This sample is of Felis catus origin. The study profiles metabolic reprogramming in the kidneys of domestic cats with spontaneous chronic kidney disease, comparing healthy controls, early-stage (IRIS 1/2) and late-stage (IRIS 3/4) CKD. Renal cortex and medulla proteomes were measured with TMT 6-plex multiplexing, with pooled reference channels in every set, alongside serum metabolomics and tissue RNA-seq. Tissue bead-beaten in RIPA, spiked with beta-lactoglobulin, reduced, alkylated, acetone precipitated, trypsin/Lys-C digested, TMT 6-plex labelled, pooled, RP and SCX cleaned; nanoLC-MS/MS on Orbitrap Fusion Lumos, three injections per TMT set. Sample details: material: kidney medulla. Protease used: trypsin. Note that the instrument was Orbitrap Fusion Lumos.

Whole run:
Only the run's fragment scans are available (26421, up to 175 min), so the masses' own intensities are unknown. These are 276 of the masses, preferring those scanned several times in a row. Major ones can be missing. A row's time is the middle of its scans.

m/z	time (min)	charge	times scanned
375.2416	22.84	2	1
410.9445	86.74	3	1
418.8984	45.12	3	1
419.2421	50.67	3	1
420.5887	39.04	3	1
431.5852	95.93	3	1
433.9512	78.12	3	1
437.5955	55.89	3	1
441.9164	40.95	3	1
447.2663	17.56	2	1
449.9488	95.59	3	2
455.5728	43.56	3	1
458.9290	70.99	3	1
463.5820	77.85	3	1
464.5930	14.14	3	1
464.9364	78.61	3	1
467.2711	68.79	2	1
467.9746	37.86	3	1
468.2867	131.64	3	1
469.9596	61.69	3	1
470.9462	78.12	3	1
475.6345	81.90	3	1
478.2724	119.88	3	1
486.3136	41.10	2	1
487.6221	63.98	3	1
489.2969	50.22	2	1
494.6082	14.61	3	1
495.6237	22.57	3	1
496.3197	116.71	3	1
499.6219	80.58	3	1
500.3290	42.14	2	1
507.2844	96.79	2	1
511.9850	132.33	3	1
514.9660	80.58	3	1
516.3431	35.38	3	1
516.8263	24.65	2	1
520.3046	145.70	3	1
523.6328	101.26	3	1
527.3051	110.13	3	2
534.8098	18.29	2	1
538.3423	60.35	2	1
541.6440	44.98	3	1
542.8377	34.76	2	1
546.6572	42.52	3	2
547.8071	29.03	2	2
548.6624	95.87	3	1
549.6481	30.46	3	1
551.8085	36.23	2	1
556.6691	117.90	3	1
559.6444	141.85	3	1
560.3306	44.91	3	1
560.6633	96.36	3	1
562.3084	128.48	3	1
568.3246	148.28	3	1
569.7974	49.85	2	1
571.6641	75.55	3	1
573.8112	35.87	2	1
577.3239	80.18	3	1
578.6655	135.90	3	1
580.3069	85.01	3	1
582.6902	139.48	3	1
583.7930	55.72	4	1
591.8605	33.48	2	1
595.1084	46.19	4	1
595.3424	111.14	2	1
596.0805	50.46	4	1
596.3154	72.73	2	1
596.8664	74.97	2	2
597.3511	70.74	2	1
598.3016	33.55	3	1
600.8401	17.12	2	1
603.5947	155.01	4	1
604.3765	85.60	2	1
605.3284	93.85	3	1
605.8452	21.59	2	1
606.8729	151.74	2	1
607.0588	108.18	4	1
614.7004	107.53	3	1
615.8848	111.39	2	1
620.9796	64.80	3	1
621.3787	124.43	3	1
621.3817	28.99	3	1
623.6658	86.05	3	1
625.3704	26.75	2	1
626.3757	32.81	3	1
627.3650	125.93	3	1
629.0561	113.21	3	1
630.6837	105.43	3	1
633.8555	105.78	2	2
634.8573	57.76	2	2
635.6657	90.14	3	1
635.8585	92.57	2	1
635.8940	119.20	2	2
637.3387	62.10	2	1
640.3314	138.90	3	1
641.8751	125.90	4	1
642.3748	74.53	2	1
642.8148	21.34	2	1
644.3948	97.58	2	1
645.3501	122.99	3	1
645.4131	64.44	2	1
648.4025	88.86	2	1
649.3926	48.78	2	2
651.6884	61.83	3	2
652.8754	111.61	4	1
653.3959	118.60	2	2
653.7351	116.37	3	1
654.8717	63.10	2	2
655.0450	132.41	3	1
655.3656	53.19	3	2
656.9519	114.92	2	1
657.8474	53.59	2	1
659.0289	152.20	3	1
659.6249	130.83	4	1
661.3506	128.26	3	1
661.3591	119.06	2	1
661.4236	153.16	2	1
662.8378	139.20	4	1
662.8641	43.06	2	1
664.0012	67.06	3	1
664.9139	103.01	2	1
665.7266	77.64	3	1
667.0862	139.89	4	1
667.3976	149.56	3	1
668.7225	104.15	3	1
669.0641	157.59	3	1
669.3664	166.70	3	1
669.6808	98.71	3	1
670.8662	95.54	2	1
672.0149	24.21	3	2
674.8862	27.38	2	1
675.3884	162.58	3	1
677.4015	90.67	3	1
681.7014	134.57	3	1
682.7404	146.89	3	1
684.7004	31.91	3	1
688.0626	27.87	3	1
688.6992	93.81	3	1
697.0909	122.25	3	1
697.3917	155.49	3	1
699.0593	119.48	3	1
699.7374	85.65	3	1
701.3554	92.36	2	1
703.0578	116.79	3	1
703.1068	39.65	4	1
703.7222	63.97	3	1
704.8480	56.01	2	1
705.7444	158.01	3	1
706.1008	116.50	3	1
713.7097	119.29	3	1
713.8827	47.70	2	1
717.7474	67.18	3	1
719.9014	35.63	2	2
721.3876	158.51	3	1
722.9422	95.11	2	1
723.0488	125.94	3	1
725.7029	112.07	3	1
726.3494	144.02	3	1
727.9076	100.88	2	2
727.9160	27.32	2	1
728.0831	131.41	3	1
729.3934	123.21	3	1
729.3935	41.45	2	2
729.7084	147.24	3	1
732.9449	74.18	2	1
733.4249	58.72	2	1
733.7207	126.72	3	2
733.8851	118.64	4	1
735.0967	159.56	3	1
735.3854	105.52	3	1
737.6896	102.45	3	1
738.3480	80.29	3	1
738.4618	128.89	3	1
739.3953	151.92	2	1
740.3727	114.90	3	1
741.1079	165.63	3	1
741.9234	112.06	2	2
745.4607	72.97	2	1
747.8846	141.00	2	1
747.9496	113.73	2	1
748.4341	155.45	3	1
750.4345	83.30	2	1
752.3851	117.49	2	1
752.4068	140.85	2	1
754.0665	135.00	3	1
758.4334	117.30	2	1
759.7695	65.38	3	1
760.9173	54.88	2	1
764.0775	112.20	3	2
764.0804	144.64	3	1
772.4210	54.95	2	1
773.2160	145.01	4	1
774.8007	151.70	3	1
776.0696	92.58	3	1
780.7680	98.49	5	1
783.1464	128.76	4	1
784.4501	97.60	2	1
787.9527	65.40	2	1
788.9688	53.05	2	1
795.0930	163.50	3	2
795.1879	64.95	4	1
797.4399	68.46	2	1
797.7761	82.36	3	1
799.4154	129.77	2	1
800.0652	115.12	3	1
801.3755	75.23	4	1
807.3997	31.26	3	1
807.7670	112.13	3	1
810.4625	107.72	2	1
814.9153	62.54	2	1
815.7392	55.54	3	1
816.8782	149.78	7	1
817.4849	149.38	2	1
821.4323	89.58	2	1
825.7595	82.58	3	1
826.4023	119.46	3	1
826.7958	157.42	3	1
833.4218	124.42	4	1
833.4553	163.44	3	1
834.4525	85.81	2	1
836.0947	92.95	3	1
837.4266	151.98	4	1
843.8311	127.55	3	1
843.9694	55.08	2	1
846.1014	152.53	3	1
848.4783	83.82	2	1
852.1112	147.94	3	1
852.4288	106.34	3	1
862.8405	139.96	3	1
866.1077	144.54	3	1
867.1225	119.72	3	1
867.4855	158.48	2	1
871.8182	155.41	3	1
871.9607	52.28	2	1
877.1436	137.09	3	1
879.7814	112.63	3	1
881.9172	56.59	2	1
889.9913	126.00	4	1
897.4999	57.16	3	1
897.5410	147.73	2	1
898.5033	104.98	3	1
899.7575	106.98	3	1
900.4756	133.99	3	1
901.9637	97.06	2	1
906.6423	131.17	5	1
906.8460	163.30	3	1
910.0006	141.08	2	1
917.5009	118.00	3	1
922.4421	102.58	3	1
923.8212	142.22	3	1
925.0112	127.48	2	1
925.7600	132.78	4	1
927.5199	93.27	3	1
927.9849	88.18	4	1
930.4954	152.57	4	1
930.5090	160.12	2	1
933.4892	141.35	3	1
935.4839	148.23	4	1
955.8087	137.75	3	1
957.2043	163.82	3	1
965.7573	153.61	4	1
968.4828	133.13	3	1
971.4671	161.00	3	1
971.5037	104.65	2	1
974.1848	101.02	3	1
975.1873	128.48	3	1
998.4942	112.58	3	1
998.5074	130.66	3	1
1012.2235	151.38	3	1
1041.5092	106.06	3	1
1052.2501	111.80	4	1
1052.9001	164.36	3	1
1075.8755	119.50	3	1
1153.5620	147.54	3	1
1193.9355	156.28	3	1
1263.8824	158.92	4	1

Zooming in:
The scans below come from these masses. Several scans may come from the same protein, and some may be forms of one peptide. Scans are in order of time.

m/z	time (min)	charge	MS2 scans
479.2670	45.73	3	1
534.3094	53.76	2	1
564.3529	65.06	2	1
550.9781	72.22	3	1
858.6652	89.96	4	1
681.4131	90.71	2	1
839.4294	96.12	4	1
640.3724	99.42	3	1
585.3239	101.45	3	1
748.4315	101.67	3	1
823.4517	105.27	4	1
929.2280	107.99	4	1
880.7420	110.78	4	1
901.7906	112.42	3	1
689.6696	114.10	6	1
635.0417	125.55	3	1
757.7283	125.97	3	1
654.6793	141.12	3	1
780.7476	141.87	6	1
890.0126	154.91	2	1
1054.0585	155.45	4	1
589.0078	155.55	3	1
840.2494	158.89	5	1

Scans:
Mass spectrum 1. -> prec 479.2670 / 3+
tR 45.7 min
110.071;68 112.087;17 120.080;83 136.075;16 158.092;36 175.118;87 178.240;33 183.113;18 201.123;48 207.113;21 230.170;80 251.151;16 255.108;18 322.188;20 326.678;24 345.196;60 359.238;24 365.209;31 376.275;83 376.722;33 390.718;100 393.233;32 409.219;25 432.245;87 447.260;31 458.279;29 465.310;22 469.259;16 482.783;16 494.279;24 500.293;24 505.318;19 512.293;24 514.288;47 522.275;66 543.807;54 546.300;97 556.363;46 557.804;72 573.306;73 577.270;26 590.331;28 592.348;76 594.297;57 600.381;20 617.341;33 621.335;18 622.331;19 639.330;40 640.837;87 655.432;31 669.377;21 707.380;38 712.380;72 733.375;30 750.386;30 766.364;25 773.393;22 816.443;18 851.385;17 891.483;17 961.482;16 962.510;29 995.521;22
ID: [TMT6plex]-DLDRINASFR
P(correct): 99%
Runners-up: none
Assigned peaks: 546.300 y9^2+ | 432.245 y7^2+ | 175.118 y1 | 120.080 imm F | 230.170 cleaved tag | 573.306 b3 | 557.804 b8^2+ | 712.380 b4-NH3 | 345.196 b1 | 594.297 y5 | 514.288 b7^2+ | 707.380 y6 | 158.092 y1-NH3 | 365.209 b4^2+ | 458.279 b2 | 577.270 y5-NH3 | 409.219 y3 | 322.188 y2 | 622.331 b9-H2O^2+ | 112.087 imm R-NH3 | 961.482 y8-NH3

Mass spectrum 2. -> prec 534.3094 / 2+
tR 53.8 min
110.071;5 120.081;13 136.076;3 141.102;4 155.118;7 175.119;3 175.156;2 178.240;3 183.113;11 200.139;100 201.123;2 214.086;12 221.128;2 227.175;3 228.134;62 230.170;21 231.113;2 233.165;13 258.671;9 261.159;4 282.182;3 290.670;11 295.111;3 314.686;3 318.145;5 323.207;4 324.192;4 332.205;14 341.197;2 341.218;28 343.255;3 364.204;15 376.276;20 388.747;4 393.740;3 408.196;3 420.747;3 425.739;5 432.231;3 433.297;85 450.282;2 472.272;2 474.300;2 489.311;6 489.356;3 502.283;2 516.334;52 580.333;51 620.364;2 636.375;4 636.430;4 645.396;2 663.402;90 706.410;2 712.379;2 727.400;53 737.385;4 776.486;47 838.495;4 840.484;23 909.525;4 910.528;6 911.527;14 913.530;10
ID: NILFM[Oxidation]GK[TMT6plex]
P(correct): 99%
Runners-up: none
Assigned peaks: 200.139 a2 | 663.402 y4-CH4SO | 433.297 y2 | 228.134 b2 | 727.400 y4 | 516.334 y3-CH4SO | 580.333 y3 | 776.486 y5-CH4SO | 341.218 b3 | 840.484 y5 | 230.170 cleaved tag | 376.276 y1 | 364.204 y4^2+ | 332.205 y4-CH4SO^2+ | 233.165 LF-CO internal | 120.081 imm F | 388.747 y5-CH4SO^2+ | 323.207 b3-H2O | 261.159 LF internal | 324.192 b3-NH3 | 408.196 LFM[Oxidation] internal | 420.747 y5^2+ | 295.111 FM[Oxidation] internal | 227.175 IL internal

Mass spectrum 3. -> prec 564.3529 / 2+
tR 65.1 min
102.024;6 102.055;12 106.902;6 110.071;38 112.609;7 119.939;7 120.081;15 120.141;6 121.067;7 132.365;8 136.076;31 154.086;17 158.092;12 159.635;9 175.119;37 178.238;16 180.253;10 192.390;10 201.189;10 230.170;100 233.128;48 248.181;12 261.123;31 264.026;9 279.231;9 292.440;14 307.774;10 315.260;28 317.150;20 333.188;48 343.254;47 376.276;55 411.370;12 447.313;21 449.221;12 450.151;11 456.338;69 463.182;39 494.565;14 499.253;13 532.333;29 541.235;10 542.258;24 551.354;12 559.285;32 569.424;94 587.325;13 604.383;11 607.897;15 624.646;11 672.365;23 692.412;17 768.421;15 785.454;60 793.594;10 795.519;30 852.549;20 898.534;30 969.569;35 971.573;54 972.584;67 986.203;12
ID: [TMT6plex]-ILIPEGTR
P(correct): 99%
Runners-up: none
Assigned peaks: 230.170 cleaved tag | 569.424 b3 | 456.338 b2 | 785.454 y7 | 333.188 y3 | 343.254 b1 | 175.119 y1 | 559.285 y5 | 795.519 b5 | 315.260 a1 | 542.258 y5-NH3 | 672.365 y6 | 768.421 y7-NH3 | 158.092 y1-NH3 | 102.055 imm E

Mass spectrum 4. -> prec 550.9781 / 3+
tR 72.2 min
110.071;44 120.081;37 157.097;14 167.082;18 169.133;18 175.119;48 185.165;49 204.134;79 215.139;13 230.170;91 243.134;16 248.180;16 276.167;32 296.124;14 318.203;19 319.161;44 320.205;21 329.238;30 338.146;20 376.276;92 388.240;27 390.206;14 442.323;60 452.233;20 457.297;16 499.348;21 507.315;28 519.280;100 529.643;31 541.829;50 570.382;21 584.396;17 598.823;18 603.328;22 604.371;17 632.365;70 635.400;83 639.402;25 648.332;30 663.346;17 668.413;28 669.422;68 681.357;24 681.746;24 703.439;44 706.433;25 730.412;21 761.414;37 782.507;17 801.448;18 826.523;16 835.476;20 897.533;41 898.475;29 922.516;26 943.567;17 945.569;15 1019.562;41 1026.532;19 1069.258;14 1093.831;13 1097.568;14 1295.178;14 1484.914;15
ID: [TMT6plex]-GTMIPSEAPLLHR
P(correct): 99%
Runners-up: none
Assigned peaks: 519.280 b3 | 230.170 cleaved tag | 635.400 y5 | 632.365 b4 | 175.119 y1 | 110.071 imm H | 1019.562 y9 | 388.240 b2 | 922.516 y8 | 706.433 y6 | 835.476 y7 | 318.203 y5^2+ | 604.371 a4

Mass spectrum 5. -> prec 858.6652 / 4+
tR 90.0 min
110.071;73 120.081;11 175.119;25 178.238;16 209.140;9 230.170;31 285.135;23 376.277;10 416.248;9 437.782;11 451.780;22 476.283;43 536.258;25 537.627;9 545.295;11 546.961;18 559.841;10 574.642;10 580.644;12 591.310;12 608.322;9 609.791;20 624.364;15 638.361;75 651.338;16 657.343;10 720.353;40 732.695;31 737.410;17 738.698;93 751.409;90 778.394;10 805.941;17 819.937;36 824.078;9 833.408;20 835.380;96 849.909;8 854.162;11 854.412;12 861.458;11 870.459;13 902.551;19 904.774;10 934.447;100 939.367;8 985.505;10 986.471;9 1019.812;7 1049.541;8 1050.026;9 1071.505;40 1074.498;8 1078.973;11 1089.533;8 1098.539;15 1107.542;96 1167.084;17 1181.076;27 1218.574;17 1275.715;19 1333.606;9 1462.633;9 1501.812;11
ID: [TMT6plex]-WEK[TMT6plex]PFEPEHTTEEDFHVDEDTTVR
P(correct): 99%
Runners-up: none
Assigned peaks: 934.447 y8 | 1107.542 b14^2+ | 835.380 y7 | 738.698 b14^3+ | 751.409 b8^2+ | 638.361 b6^2+ | 110.071 imm H | 476.283 y4 | 1071.505 y9 | 720.353 y6 | 819.937 b9^2+ | 230.170 cleaved tag | 1181.076 b15^2+ | 536.258 y9^2+ | 175.119 y1 | 285.135 FH internal | 451.780 b3^2+ | 609.791 y10^2+ | 833.408 b16^3+ | 1275.715 b6 | 902.551 b3 | 546.961 b9^3+ | 1218.574 y10 | 1098.539 b14-H2O^2+ | 870.459 b10^2+ | 580.644 b10^3+ | 854.412 parent-NH3^4+ | 591.310 y5 | 1078.973 y18^2+ | 545.295 b2 | 861.458 b10-H2O^2+ | 854.162 parent-H2O^4+ | 1501.812 b8 | 120.081 imm F | 985.505 b12^2+ | 657.343 b12^3+ | 904.774 b18^3+ | 1050.026 b13^2+ | 1462.633 y12 | 1333.606 y11 | 416.248 b1 | 1019.812 b21^3+

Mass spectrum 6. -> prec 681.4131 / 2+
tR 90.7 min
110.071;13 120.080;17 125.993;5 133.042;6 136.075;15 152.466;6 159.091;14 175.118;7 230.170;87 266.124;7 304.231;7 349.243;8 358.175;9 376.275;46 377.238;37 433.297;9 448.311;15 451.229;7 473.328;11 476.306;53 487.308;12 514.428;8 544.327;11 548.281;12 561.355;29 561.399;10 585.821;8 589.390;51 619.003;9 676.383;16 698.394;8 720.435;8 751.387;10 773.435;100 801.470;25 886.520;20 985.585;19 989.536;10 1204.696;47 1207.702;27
ID: [TMT6plex]-FVLPDQGK[TMT6plex]
P(correct): 99%
Runners-up: none
Assigned peaks: 773.435 y5 | 230.170 cleaved tag | 476.306 b2 | 589.390 b3 | 376.275 y1 | 377.238 b1 | 561.355 y3 | 801.470 b5 | 886.520 y6 | 985.585 y7 | 120.080 imm F | 676.383 y4 | 448.311 a2 | 544.327 y3-NH3 | 561.399 a3 | 433.297 y2 | 349.243 a1

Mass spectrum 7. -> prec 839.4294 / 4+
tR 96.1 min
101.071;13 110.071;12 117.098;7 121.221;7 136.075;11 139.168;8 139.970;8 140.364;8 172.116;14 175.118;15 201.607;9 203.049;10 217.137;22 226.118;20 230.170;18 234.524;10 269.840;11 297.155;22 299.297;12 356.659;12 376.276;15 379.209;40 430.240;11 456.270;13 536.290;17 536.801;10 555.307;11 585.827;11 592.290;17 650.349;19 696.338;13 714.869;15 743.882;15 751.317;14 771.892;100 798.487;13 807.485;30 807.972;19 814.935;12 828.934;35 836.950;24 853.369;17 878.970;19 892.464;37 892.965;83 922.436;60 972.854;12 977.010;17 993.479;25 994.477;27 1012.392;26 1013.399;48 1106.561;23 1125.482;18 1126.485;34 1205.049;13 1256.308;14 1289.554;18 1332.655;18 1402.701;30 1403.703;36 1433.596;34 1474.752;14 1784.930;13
ID: [TMT6plex]-RLQWEEVEEGGLQ[Deamidated]PAPGAALAPEHESPAR
P(correct): 35%
Runners-up: another sequence or form (65%)
Assigned peaks: 771.892 b11^2+ | 892.965 b13^2+ | 922.436 y8 | 1403.703 y14 iso1 | 1402.701 y14 | 994.477 y9 iso1 | 993.479 y9 | 1106.561 y10 | 297.155 APGA internal | 226.118 APG internal | 650.349 b8^2+ | 230.170 cleaved tag | 977.010 b15^2+ | 536.290 b6^2+ | 714.869 b9^2+ | 175.118 y1 | 1784.930 b13 | 696.338 y6 | 101.071 imm Q | 110.071 imm H | 430.240 y4 | 585.827 b7^2+

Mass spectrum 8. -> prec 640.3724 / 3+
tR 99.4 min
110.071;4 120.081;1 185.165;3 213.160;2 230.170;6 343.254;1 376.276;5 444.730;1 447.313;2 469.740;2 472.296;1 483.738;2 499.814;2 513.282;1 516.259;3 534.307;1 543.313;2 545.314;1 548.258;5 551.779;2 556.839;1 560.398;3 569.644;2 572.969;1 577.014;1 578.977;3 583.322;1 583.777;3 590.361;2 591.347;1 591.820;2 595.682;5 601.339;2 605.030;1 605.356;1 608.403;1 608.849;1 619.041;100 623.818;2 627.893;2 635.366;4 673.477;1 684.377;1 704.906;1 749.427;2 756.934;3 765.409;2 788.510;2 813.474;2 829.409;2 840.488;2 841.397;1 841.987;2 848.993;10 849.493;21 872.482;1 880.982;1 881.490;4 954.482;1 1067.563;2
ID: [TMT6plex]-LEEM[Oxidation]LNRDILAK[TMT6plex]
P(correct): 90%
Runners-up: none
Assigned peaks: 619.041 parent-CH4SO^3+ | 230.170 cleaved tag | 376.276 y1 | 560.398 y3 | 601.339 b3 | 788.510 y5 | 447.313 y2 | 623.818 b8^2+ | 684.377 b4-CH4SO | 472.296 b2 | 343.254 b1 | 673.477 y4

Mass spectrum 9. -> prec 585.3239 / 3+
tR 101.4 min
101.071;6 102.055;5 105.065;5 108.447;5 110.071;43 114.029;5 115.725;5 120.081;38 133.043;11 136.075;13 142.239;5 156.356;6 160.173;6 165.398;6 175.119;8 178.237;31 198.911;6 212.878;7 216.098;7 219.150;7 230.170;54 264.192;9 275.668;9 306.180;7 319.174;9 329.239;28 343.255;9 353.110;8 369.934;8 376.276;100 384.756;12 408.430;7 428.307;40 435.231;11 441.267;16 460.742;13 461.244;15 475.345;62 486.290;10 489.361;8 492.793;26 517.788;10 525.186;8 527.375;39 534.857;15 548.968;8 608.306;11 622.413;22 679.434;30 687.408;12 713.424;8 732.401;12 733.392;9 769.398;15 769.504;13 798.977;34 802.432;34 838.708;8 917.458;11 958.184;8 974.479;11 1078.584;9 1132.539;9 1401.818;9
ID: [TMT6plex]-VVVC[Carbamidomethyl]DN[Deamidated]GTGFVK[TMT6plex]
P(correct): 99%
Runners-up: none
Assigned peaks: 376.276 y1 | 475.345 y2 | 230.170 cleaved tag | 428.307 b2 | 527.375 b3 | 120.081 imm F | 802.432 b5 | 679.434 y4 | 329.239 b1 | 622.413 y3 | 687.408 b4 | 917.458 b6 | 974.479 b7 | 133.043 imm C(cam) | 216.098 GTG internal

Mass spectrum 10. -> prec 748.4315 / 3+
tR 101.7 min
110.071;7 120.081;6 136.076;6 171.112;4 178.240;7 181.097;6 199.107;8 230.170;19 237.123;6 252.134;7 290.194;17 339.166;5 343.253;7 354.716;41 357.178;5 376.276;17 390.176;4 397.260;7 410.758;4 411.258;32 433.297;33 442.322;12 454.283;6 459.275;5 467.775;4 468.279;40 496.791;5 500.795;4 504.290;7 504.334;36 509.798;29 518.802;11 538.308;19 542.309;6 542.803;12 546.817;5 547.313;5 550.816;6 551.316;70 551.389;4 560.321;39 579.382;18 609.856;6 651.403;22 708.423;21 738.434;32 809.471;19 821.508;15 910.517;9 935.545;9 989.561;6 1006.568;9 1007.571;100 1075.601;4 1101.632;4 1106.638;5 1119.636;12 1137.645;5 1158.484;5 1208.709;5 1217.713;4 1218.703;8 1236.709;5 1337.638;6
ID: [TMT6plex]-IVHELNTTVPTASFAGK[TMT6plex]
P(correct): 99%
Runners-up: none
Assigned peaks: 1007.571 y8 | 354.716 b4^2+ | 468.279 b6^2+ | 560.321 b8-H2O^2+ | 504.334 y3 | 433.297 y2 | 738.434 y5 | 411.258 b5^2+ | 509.798 b7-H2O^2+ | 651.403 y4 | 708.423 b4 | 809.471 y6 | 230.170 cleaved tag | 579.382 b3 | 376.276 y1 | 290.194 b3^2+ | 821.508 b5 | 442.322 b2 | 1119.636 b8-H2O | 518.802 b7^2+ | 935.545 b6 | 910.517 y7 | 1218.703 b9-H2O | 199.107 PT internal | 110.071 imm H | 343.253 b1 | 504.290 y8^2+ | 120.081 imm F | 609.856 b9-H2O^2+ | 989.561 y8-H2O | 181.097 PT-H2O internal | 339.166 ELN-H2O internal | 357.178 ELN internal | 1106.638 y9 | 1236.709 b9 | 459.275 b6-H2O^2+ | 1137.645 b8 | 551.389 a3 | 171.112 PT-CO internal

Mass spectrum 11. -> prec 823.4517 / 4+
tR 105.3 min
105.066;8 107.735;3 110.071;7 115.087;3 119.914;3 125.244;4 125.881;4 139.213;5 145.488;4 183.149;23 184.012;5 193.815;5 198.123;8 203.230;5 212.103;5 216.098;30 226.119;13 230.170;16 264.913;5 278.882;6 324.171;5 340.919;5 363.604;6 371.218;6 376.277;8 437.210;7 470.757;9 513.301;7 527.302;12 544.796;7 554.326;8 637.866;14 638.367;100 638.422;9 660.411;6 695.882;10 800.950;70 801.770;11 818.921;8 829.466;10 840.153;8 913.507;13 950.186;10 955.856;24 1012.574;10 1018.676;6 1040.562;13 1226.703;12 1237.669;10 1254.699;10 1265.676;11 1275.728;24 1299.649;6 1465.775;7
ID: SQPIPGPRPVGPAPNPQPIDPAGLEEFK[TMT6plex]R
P(correct): 90%
Runners-up: none
Assigned peaks: 638.367 y9^2+ | 800.950 y12^2+ | 216.098 b2 | 1275.728 y9 | 955.856 y25^3+ | 230.170 cleaved tag | 226.119 QP internal | 913.507 y14^2+ | 1226.703 a13 | 695.882 y10^2+ | 1254.699 b13 | 1237.669 b13-NH3 | 198.123 QP-CO internal | 554.326 y7^2+ | 212.103 PN internal

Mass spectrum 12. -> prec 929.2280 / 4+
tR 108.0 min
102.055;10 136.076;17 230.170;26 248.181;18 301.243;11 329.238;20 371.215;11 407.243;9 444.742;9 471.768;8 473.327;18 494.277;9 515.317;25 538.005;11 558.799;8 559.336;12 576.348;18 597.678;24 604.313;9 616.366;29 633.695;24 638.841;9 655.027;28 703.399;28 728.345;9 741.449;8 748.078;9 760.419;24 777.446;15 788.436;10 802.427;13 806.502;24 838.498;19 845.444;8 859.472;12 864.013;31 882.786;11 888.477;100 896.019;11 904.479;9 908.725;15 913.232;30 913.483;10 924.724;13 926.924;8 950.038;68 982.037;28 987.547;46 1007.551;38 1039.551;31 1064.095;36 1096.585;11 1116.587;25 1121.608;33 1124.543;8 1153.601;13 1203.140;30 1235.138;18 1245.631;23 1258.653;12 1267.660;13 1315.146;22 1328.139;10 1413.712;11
ID: [TMT6plex]-VWTSGQVEEYDLDGDDINSRVEM[Oxidation]K[TMT6plex]PK[TMT6plex]
P(correct): 99%
Runners-up: none
Assigned peaks: 888.477 b6 | 950.038 y13-CH4SO^2+ | 987.547 b7 | 1007.551 y14-CH4SO^2+ | 1121.608 y16-CH4SO^2+ | 1039.551 y14^2+ | 864.013 y11-CH4SO^2+ | 1203.140 y17-CH4SO^2+ | 913.232 parent-CH4SO^4+ | 616.366 b3 | 982.037 y13^2+ | 655.027 y13^3+ | 703.399 b4 | 230.170 cleaved tag | 1116.587 b8 | 515.317 b2 | 597.678 y11^3+ | 760.419 b5 | 806.502 y10-CH4SO^2+ | 1245.631 b9 | 329.238 b1 | 838.498 y10^2+ | 1235.138 y17^2+ | 473.327 y2 | 136.076 imm Y | 1153.601 y16^2+ | 924.724 parent-H2O^4+ | 559.336 y10^3+ | 1413.712 y20^2+ | 896.019 y11^2+ | 301.243 a1 | 913.483 parent-CH4SO^4+ iso1 | 102.055 imm E

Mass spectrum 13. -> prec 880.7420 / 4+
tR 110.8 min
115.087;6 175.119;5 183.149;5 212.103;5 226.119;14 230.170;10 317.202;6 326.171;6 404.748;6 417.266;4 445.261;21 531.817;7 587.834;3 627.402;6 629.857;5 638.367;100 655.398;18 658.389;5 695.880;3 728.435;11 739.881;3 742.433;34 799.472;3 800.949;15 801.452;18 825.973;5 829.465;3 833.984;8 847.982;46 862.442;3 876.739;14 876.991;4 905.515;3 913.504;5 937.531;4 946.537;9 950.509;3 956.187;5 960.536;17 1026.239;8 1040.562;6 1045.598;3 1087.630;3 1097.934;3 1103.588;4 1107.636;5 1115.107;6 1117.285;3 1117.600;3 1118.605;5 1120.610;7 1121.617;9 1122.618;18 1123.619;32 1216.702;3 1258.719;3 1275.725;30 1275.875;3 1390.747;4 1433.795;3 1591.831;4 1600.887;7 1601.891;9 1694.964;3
Compared with scan 11, this peptide measures about 229.16 Da heavier. Recurring here: that scan's y9, y9^2+, y10^2+, y12^2+ and y14^2+. Moved by the same mass: scan 11's b2 to 445.261.
ID: [TMT6plex]-SQPIPGPRPVGPAPNPQPIDPAGLEEFK[TMT6plex]R
P(correct): 99%
Runners-up: none
Assigned peaks: 638.367 y9^2+ | 847.982 b15^2+ | 742.433 b13^2+ | 1275.725 y9 | 445.261 b2 | 655.398 b4 | 801.452 y12^2+ iso1 | 960.536 b17^2+ | 800.949 y12^2+ | 226.119 QP internal | 230.170 cleaved tag | 1601.891 y12 iso1 | 1600.887 y12 | 531.817 b8^2+ | 404.748 y4^2+ | 627.402 a4 | 317.202 b1 | 326.171 PID internal | 658.389 b11^2+ | 1107.636 y7 | 212.103 PN internal | 175.119 y1 | 913.504 y14^2+ | 629.857 y9-NH3^2+ | 1390.747 y10 | 417.266 a2 | 937.531 y5 | 695.880 y10^2+ | 1694.964 b15 | 1045.598 b8-NH3

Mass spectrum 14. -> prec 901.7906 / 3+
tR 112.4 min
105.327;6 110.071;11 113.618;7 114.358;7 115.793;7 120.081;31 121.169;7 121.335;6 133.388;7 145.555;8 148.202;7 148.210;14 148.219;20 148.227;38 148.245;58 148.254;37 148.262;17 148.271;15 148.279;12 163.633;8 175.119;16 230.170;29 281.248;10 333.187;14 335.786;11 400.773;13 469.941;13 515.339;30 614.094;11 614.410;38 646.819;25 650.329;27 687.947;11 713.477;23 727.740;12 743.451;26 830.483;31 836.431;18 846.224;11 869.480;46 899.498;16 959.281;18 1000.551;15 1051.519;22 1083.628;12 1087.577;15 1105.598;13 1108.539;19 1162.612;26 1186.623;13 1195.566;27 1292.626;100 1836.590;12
ID: [TMT6plex]-ATLVESSTSGFTPSGGGTSVSMVASR as its M+1 isotope
P(correct): 99%
Runners-up: none
Assigned peaks: 1292.626 y14 | 614.410 b4 | 120.081 imm F | 830.483 b6 | 515.339 b3 | 230.170 cleaved tag | 650.329 y6 | 1195.566 y13 | 743.451 b5 | 1162.612 b10 | 646.819 y14^2+ | 1051.519 y11 | 1108.539 y12 | 836.431 y8 | 175.119 y1 | 899.498 b7-H2O | 1000.551 b8-H2O | 1087.577 b9-H2O | 333.187 y3 | 1105.598 b9

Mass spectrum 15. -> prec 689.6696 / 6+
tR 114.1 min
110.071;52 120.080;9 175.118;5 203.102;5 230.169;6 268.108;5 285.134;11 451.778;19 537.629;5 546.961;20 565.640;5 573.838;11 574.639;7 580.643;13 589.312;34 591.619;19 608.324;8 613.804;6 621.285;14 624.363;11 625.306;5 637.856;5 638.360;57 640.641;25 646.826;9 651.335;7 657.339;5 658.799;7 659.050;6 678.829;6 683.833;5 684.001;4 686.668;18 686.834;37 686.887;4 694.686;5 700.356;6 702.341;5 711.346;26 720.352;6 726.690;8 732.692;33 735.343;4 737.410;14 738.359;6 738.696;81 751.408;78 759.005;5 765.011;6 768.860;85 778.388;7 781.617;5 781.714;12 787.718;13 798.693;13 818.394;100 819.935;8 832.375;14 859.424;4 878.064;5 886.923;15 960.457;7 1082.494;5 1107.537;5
Compared with scan 5, the neutral mass is about 701.34 Da heavier. The peaks in common include scan 5's b8^2+, b9^2+, b9^3+, b10^3+, b12^3+, b14^2+, b14^3+ and y1. Shifted by that mass, divided by the ion's charge: that scan's y9^2+ to 886.923 (y15^2+ here), y10^2+ to 960.457 (y16^2+ here).
ID: [TMT6plex]-WEK[TMT6plex]PFEPEHTTEEDFHVDEDTTVRVPMMSR
P(correct): 99%
Runners-up: none
Assigned peaks: 818.394 y14^2+ | 768.860 y13^2+ | 738.696 b14^3+ | 751.408 b8^2+ | 638.360 b6^2+ | 110.071 imm H | 686.834 parent-NH3^6+ | 589.312 y10^2+ | 711.346 y12^2+ | 640.641 y16^3+ | 546.961 b9^3+ | 591.619 y15^3+ | 451.778 b3^2+ | 686.668 parent-H2O^6+ | 886.923 y15^2+ | 832.375 y21^3+ | 621.285 y5 | 798.693 y20^3+ | 787.718 b15^3+ | 580.643 b10^3+ | 573.838 b5^2+ | 285.134 FH internal | 646.826 y11^2+ | 120.080 imm F | 819.935 b9^2+ | 960.457 y16^2+ | 700.356 b13^3+ | 720.352 y6 | 230.169 cleaved tag | 765.011 y19^3+ | 175.118 y1 | 657.339 b12^3+ | 203.102 TT internal | 1082.494 y18^2+ | 878.064 y22^3+ | 702.341 y6-H2O | 1107.537 b14^2+ | 859.424 y7-NH3 | 686.887 b7^2+

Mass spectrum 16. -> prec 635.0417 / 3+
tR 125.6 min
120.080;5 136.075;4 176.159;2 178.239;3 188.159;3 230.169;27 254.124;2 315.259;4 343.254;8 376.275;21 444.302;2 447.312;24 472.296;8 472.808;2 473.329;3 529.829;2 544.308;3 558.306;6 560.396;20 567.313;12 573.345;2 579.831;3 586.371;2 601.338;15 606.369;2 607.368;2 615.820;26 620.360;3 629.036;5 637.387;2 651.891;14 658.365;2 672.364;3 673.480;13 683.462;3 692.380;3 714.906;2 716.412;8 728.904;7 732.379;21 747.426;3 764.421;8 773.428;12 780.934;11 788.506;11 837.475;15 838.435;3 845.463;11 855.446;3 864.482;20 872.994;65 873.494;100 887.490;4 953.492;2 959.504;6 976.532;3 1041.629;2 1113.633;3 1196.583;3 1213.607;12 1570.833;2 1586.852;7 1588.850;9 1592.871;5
Relative to scan 8, this peptide measures about 15.99 Da lighter. The peaks in common include scan 8's b1, b2, b3, y1, y2, y3, y4 and y5. Shifted by that mass, divided by the ion's charge: that scan's b8^2+ to 615.820.
ID: [TMT6plex]-LEEMLNRDILAK[TMT6plex]
P(correct): 99%
Runners-up: none
Assigned peaks: 230.169 cleaved tag | 615.820 b8^2+ | 447.312 y2 | 376.275 y1 | 732.379 b4 | 560.396 y3 | 601.338 b3 | 651.891 y9^2+ | 673.480 y4 | 1213.607 b8-NH3 | 845.463 b5 | 780.934 y11^2+ | 788.506 y5 | 343.254 b1 | 716.412 y10^2+ | 472.296 b2 | 764.421 b11^2+ | 728.904 b10^2+ | 959.504 b6 | 558.306 b7^2+ | 629.036 parent-H2O^3+ | 315.259 a1 | 672.364 b9^2+ | 472.808 y6^2+ | 573.345 a3 | 444.302 a2 | 1041.629 y7-NH3 | 586.371 y8^2+ | 529.829 y7^2+

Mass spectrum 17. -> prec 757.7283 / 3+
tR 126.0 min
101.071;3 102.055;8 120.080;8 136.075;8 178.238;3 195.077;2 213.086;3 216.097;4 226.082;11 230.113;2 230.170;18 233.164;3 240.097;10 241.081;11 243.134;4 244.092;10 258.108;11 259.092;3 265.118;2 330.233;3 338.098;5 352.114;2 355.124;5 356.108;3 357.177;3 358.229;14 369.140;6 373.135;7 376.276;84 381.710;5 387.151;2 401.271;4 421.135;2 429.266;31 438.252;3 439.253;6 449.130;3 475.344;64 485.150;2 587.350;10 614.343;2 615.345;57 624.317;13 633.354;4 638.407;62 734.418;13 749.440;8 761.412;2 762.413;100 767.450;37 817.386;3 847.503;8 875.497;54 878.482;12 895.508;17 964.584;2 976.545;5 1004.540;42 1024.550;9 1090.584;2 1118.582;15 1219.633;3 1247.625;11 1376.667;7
ID: [TMT6plex]-QAWFIENEEQEYVK[TMT6plex]
P(correct): 99%
Runners-up: none
Assigned peaks: 762.413 b4 | 376.276 y1 | 475.344 y2 | 638.407 y3 | 615.345 b3 | 875.497 b5 | 1004.540 b6 | 767.450 y4 | 429.266 b2 | 230.170 cleaved tag | 895.508 y5 | 1118.582 b7 | 358.229 b1 | 734.418 a4 | 878.482 y5-NH3 | 258.108 EQ internal | 241.081 EE-H2O internal | 226.082 EN-H2O internal | 1247.625 b8 | 240.097 EQ-H2O internal | 244.092 EN internal | 587.350 a3 | 1024.550 y6 | 120.080 imm F | 136.075 imm Y | 847.503 a5 | 102.055 imm E | 749.440 y4-H2O | 1376.667 b9 | 373.135 ENE internal | 369.140 EEQ-H2O internal | 439.253 y5-H2O^2+ | 355.124 ENE-H2O internal | 976.545 a6 | 243.134 IE internal | 401.271 a2 | 216.097 EN-CO internal | 101.071 imm Q | 259.092 EE internal | 357.177 IEN internal | 330.233 a1 | 1219.633 a8 | 230.113 EQ-CO internal | 1090.584 a7 | 387.151 EEQ internal

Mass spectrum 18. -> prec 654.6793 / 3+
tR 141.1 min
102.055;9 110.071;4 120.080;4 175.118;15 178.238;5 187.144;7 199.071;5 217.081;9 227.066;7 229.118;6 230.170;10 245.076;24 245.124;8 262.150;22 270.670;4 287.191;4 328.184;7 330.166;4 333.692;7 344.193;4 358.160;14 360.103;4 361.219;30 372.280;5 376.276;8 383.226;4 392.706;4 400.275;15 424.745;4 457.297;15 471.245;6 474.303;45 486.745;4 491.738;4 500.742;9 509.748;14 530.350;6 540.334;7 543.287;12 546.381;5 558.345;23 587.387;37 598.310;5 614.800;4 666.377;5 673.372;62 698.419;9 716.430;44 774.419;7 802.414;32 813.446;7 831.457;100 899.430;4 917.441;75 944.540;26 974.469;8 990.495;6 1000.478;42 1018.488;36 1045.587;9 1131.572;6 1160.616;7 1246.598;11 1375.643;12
ID: [TMT6plex]-GLGTDEDTLDEILVSR
P(correct): 99%
Runners-up: none
Assigned peaks: 831.457 y7 | 917.441 b7 | 673.372 b5 | 474.303 y4 | 716.430 y6 | 1000.478 b8-H2O | 587.387 y5 | 1018.488 b8 | 802.414 b6 | 361.219 y3 | 944.540 y8 | 245.076 DE internal | 558.345 b4 | 262.150 y2 | 175.118 y1 | 400.275 b2 | 457.297 b3 | 358.160 LDE internal | 1375.643 b11 | 1246.598 b10 | 230.170 cleaved tag | 102.055 imm E | 217.081 TD internal | 698.419 y6-H2O | 1045.587 y9 | 245.124 y2-NH3 | 1160.616 y10 | 813.446 y7-H2O | 540.334 b4-H2O | 774.419 a6 | 227.066 DE-H2O internal | 530.350 a4 | 1131.572 b9 | 471.245 LDEI internal | 229.118 LD internal | 990.495 a8 | 199.071 TD-H2O internal | 372.280 a2 | 287.191 b1 | 330.166 DTL internal | 344.193 y3-NH3 | 360.103 DED internal | 899.430 b7-H2O

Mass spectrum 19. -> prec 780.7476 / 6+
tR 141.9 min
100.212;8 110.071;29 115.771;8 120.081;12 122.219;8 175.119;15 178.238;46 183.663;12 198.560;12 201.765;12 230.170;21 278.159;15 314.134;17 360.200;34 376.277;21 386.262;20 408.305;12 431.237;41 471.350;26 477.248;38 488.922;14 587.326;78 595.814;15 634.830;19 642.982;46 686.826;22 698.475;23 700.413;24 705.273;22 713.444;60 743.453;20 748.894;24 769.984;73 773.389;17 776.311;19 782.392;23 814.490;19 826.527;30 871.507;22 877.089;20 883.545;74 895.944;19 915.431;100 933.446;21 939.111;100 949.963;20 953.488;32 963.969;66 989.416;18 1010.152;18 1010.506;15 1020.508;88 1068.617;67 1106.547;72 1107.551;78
ID: [TMT6plex]-IESHQEPFAHSAPEHIPDTFEDAVNILK[TMT6plex]PSAIIGVAGAGR
P(correct): 90%
Runners-up: none
Assigned peaks: 939.111 b23^3+ | 915.431 b22^3+ | 1020.508 b16^2+ | 587.326 y7 | 883.545 y16^2+ | 769.984 y14^2+ | 1068.617 y12 | 963.969 b15^2+ | 713.444 y13^2+ | 642.982 b15^3+ | 431.237 y5 | 477.248 b6^2+ | 360.200 y4 | 953.488 b6 | 826.527 y15^2+ | 110.071 imm H | 471.350 LK[TMT6plex] internal | 700.413 y8 | 782.392 b12^2+ | 698.475 NILK[TMT6plex] internal | 705.273 PDTFED internal | 230.170 cleaved tag | 877.089 b21^3+ | 634.830 b9^2+ | 1010.152 b25^3+ | 773.389 b12-H2O^2+ | 314.134 PDT internal | 175.119 y1 | 120.081 imm F

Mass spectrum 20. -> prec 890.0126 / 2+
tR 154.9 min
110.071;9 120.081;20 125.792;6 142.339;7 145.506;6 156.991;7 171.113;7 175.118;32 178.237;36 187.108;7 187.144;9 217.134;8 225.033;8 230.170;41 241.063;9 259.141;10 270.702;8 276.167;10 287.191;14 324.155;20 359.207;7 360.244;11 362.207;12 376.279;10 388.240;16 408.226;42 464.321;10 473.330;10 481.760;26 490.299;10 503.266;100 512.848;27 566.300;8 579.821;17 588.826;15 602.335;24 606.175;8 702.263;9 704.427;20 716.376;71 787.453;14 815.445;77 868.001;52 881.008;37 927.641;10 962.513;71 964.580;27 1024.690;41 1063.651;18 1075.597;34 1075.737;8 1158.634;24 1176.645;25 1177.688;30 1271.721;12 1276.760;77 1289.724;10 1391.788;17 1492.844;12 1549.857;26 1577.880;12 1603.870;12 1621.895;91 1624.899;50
ID: [TMT6plex]-GTDVNVFITILTTR
P(correct): 99%
Runners-up: none
Assigned peaks: 503.266 b3 | 815.445 b6 | 1276.760 y11 | 962.513 b7 | 716.376 b5 | 230.170 cleaved tag | 881.008 parent-H2O^2+ | 1075.597 b8 | 175.118 y1 | 1177.688 y10 | 964.580 y8 | 1176.645 b9 | 1158.634 b9-H2O | 602.335 b4 | 704.427 y6 | 120.081 imm F | 1063.651 y9 | 1391.788 y12 | 388.240 b2 | 287.191 b1 | 787.453 a6 | 1271.721 b10-H2O | 362.207 FIT internal | 1492.844 y13 | 360.244 a2 | 259.141 y2-NH3 | 490.299 y4 | 1289.724 b10 | 276.167 y2 | 359.207 y3-H2O

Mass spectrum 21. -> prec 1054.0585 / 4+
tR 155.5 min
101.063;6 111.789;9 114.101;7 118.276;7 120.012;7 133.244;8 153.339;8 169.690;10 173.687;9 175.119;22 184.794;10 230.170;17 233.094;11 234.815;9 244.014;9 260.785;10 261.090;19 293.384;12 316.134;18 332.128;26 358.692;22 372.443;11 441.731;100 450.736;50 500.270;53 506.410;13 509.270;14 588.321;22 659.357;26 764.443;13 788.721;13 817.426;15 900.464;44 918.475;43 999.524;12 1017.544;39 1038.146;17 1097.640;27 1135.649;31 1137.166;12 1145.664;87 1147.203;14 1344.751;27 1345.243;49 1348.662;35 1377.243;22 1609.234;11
ID: [TMT6plex]-GTEAAGTTVMEAIPMSM[Oxidation]PPTIQFNK[TMT6plex]PFVIILYDR
P(correct): 45%
Runners-up: [TMT6plex]-GTEAAGTTVMEAIPM[Oxidation]SMPPTIQFNK[TMT6plex]PFVIILYDR (45%)
The site of the modification is ambiguous.
Assigned peaks (best match): 1145.664 y17^2+ | 900.464 b8-H2O | 918.475 b8 | 1017.544 b9 | 1348.662 b12 | 1135.649 y9 | 332.128 MEA internal | 659.357 b5 | 588.321 b4 | 175.119 y1 | 316.134 PMS internal | 230.170 cleaved tag | 817.426 b7 | 999.524 b9-H2O

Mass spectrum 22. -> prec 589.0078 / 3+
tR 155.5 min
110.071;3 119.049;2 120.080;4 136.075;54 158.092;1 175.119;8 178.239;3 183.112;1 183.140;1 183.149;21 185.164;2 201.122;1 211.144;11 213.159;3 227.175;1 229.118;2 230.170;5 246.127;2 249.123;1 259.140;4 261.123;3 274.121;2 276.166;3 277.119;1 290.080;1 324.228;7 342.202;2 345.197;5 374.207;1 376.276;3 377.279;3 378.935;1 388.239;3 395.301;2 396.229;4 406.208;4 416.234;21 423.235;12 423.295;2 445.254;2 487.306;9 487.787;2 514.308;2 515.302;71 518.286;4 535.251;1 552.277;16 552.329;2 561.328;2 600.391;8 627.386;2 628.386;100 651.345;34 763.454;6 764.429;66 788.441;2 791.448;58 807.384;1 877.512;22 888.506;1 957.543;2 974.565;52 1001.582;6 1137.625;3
ID: [TMT6plex]-DAVIYPILVEFTR
P(correct): 99%
Runners-up: none
Assigned peaks: 628.386 b4 | 515.302 b3 | 764.429 y6 | 791.448 b5 | 136.075 imm Y | 974.565 y8 | 651.345 y5 | 877.512 y7 | 416.234 b2 | 183.149 PI-CO internal | 552.277 y4 | 423.235 y3 | 211.144 PI internal | 487.306 a3 | 600.391 a4 | 175.119 y1 | 324.228 PIL internal | 1001.582 b7 | 763.454 a5 | 230.170 cleaved tag | 345.197 b1 | 406.208 y3-NH3 | 259.140 y2-NH3 | 120.080 imm F | 388.239 a2 | 213.159 VI internal | 261.123 YP internal | 276.166 y2 | 1137.625 y9 | 185.164 VI-CO internal | 229.118 VE internal | 423.295 PILV internal | 487.787 y8^2+ | 957.543 y8-NH3 | 342.202 LVE internal | 249.123 FT internal | 374.207 y6-NH3^2+ | 888.506 b6 | 535.251 y4-NH3 | 158.092 y1-NH3 | 277.119 EF internal | 227.175 IL internal | 201.122 VE-CO internal

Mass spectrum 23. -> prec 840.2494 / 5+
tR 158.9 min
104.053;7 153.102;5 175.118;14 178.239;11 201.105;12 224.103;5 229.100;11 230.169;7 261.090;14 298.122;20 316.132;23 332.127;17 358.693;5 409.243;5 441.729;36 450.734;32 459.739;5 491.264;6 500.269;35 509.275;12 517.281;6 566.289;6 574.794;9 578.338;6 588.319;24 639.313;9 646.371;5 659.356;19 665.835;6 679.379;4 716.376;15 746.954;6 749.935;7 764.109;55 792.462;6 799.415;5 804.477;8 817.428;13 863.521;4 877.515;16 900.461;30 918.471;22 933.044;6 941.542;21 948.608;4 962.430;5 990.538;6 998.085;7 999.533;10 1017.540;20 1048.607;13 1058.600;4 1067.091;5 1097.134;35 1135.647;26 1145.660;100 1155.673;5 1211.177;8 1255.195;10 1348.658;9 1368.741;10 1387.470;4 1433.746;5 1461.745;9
ID: [TMT6plex]-GTEAAGTTVMEAIPMSMPPTIQFNK[TMT6plex]PFVIILYDR
P(correct): 99%
Runners-up: none
Assigned peaks: 1145.660 y17^2+ | 764.109 y17^3+ | 1097.134 y16^2+ | 900.461 b8-H2O | 1135.647 y9 | 588.319 b4 | 316.132 PMS internal | 918.471 b8 | 941.542 y13^2+ | 1017.540 b9 | 298.122 PMS-H2O internal | 659.356 b5 | 332.127 MEA internal | 877.515 y12^2+ | 716.376 b6 | 175.118 y1 | 261.090 ME internal | 1048.607 y15^2+ | 817.428 b7 | 201.105 PM-CO internal | 229.100 PM internal | 999.533 b9-H2O | 1368.741 y21^2+ | 1348.658 b12 | 1461.745 b13 | 1211.177 y18^2+ | 998.085 y14^2+ | 230.169 cleaved tag | 104.053 imm M | 746.954 y10^2+ | 566.289 y4 | 517.281 b3 | 792.462 y6 | 799.415 b7-H2O | 409.243 PPTI internal | 1433.746 a13 | 679.379 y5

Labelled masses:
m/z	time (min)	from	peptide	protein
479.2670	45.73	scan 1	[TMT6plex]-DLDRINASFR	PLVAP
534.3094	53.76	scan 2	NILFM[Oxidation]GK[TMT6plex]	SERPINA4
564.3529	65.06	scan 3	[TMT6plex]-ILIPEGTR	DLAT
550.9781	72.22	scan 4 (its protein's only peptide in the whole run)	[TMT6plex]-GTMIPSEAPLLHR	MRPL24 (rests on one peptide)
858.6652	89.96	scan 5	[TMT6plex]-WEK[TMT6plex]PFEPEHTTEEDFHVDEDTTVR	SERPINA4
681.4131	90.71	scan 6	[TMT6plex]-FVLPDQGK[TMT6plex]	SERPINA4
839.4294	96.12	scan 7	[TMT6plex]-RLQWEEVEEGGLQ[Deamidated]PAPGAALAPEHESPAR (only a guess)	EF-hand domain family member D1 (A0ABI7YDQ4), if the peptide is right
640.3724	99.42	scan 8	[TMT6plex]-LEEM[Oxidation]LNRDILAK[TMT6plex]	SERPINA4
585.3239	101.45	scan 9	[TMT6plex]-VVVC[Carbamidomethyl]DN[Deamidated]GTGFVK[TMT6plex]	CORO2B
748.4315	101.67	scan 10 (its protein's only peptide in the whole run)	[TMT6plex]-IVHELNTTVPTASFAGK[TMT6plex]	MIX23 (rests on one peptide)
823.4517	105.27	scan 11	SQPIPGPRPVGPAPNPQPIDPAGLEEFK[TMT6plex]R	PLVAP
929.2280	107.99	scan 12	[TMT6plex]-VWTSGQVEEYDLDGDDINSRVEM[Oxidation]K[TMT6plex]PK[TMT6plex]	AQP1
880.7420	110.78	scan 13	[TMT6plex]-SQPIPGPRPVGPAPNPQPIDPAGLEEFK[TMT6plex]R	PLVAP
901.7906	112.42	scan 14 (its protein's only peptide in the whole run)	[TMT6plex]-ATLVESSTSGFTPSGGGTSVSMVASR as its M+1 isotope	NASP (rests on one peptide)
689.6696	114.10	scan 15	[TMT6plex]-WEK[TMT6plex]PFEPEHTTEEDFHVDEDTTVRVPMMSR	SERPINA4
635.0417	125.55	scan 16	[TMT6plex]-LEEMLNRDILAK[TMT6plex]	SERPINA4
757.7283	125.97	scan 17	[TMT6plex]-QAWFIENEEQEYVK[TMT6plex]	ANXA1
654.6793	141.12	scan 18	[TMT6plex]-GLGTDEDTLDEILVSR	ANXA1
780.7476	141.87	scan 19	[TMT6plex]-IESHQEPFAHSAPEHIPDTFEDAVNILK[TMT6plex]PSAIIGVAGAGR	ME2
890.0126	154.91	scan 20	[TMT6plex]-GTDVNVFITILTTR	ANXA1
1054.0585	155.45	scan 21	[TMT6plex]-GTEAAGTTVMEAIPMSM[Oxidation]PPTIQFNK[TMT6plex]PFVIILYDR (site uncertain)	SERPINA4
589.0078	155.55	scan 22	[TMT6plex]-DAVIYPILVEFTR	HYOU1
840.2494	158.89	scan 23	[TMT6plex]-GTEAAGTTVMEAIPMSMPPTIQFNK[TMT6plex]PFVIILYDR	SERPINA4

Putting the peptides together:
- Scans 1, 11 and 13: 2 peptides of Plasmalemma vesicle associated protein (PLVAP, A0ABI8A7S7). These scans cover residues 107-116 and 393-421 of its 481 residues.
- Scans 2, 5, 6, 8, 15, 16, 21 and 23: 6 peptides of Serpin domain-containing protein (SERPINA4, A0ABI7Y024). These scans cover residues 285-314, 343-350, 354-365, 435-468 and 472-478 of its 500 residues.
- Scans 17, 18 and 20: 3 peptides of Annexin (ANXA1, A0ABI7YAP7). These scans cover residues 29-42, 148-163 and 234-247 of its 364 residues.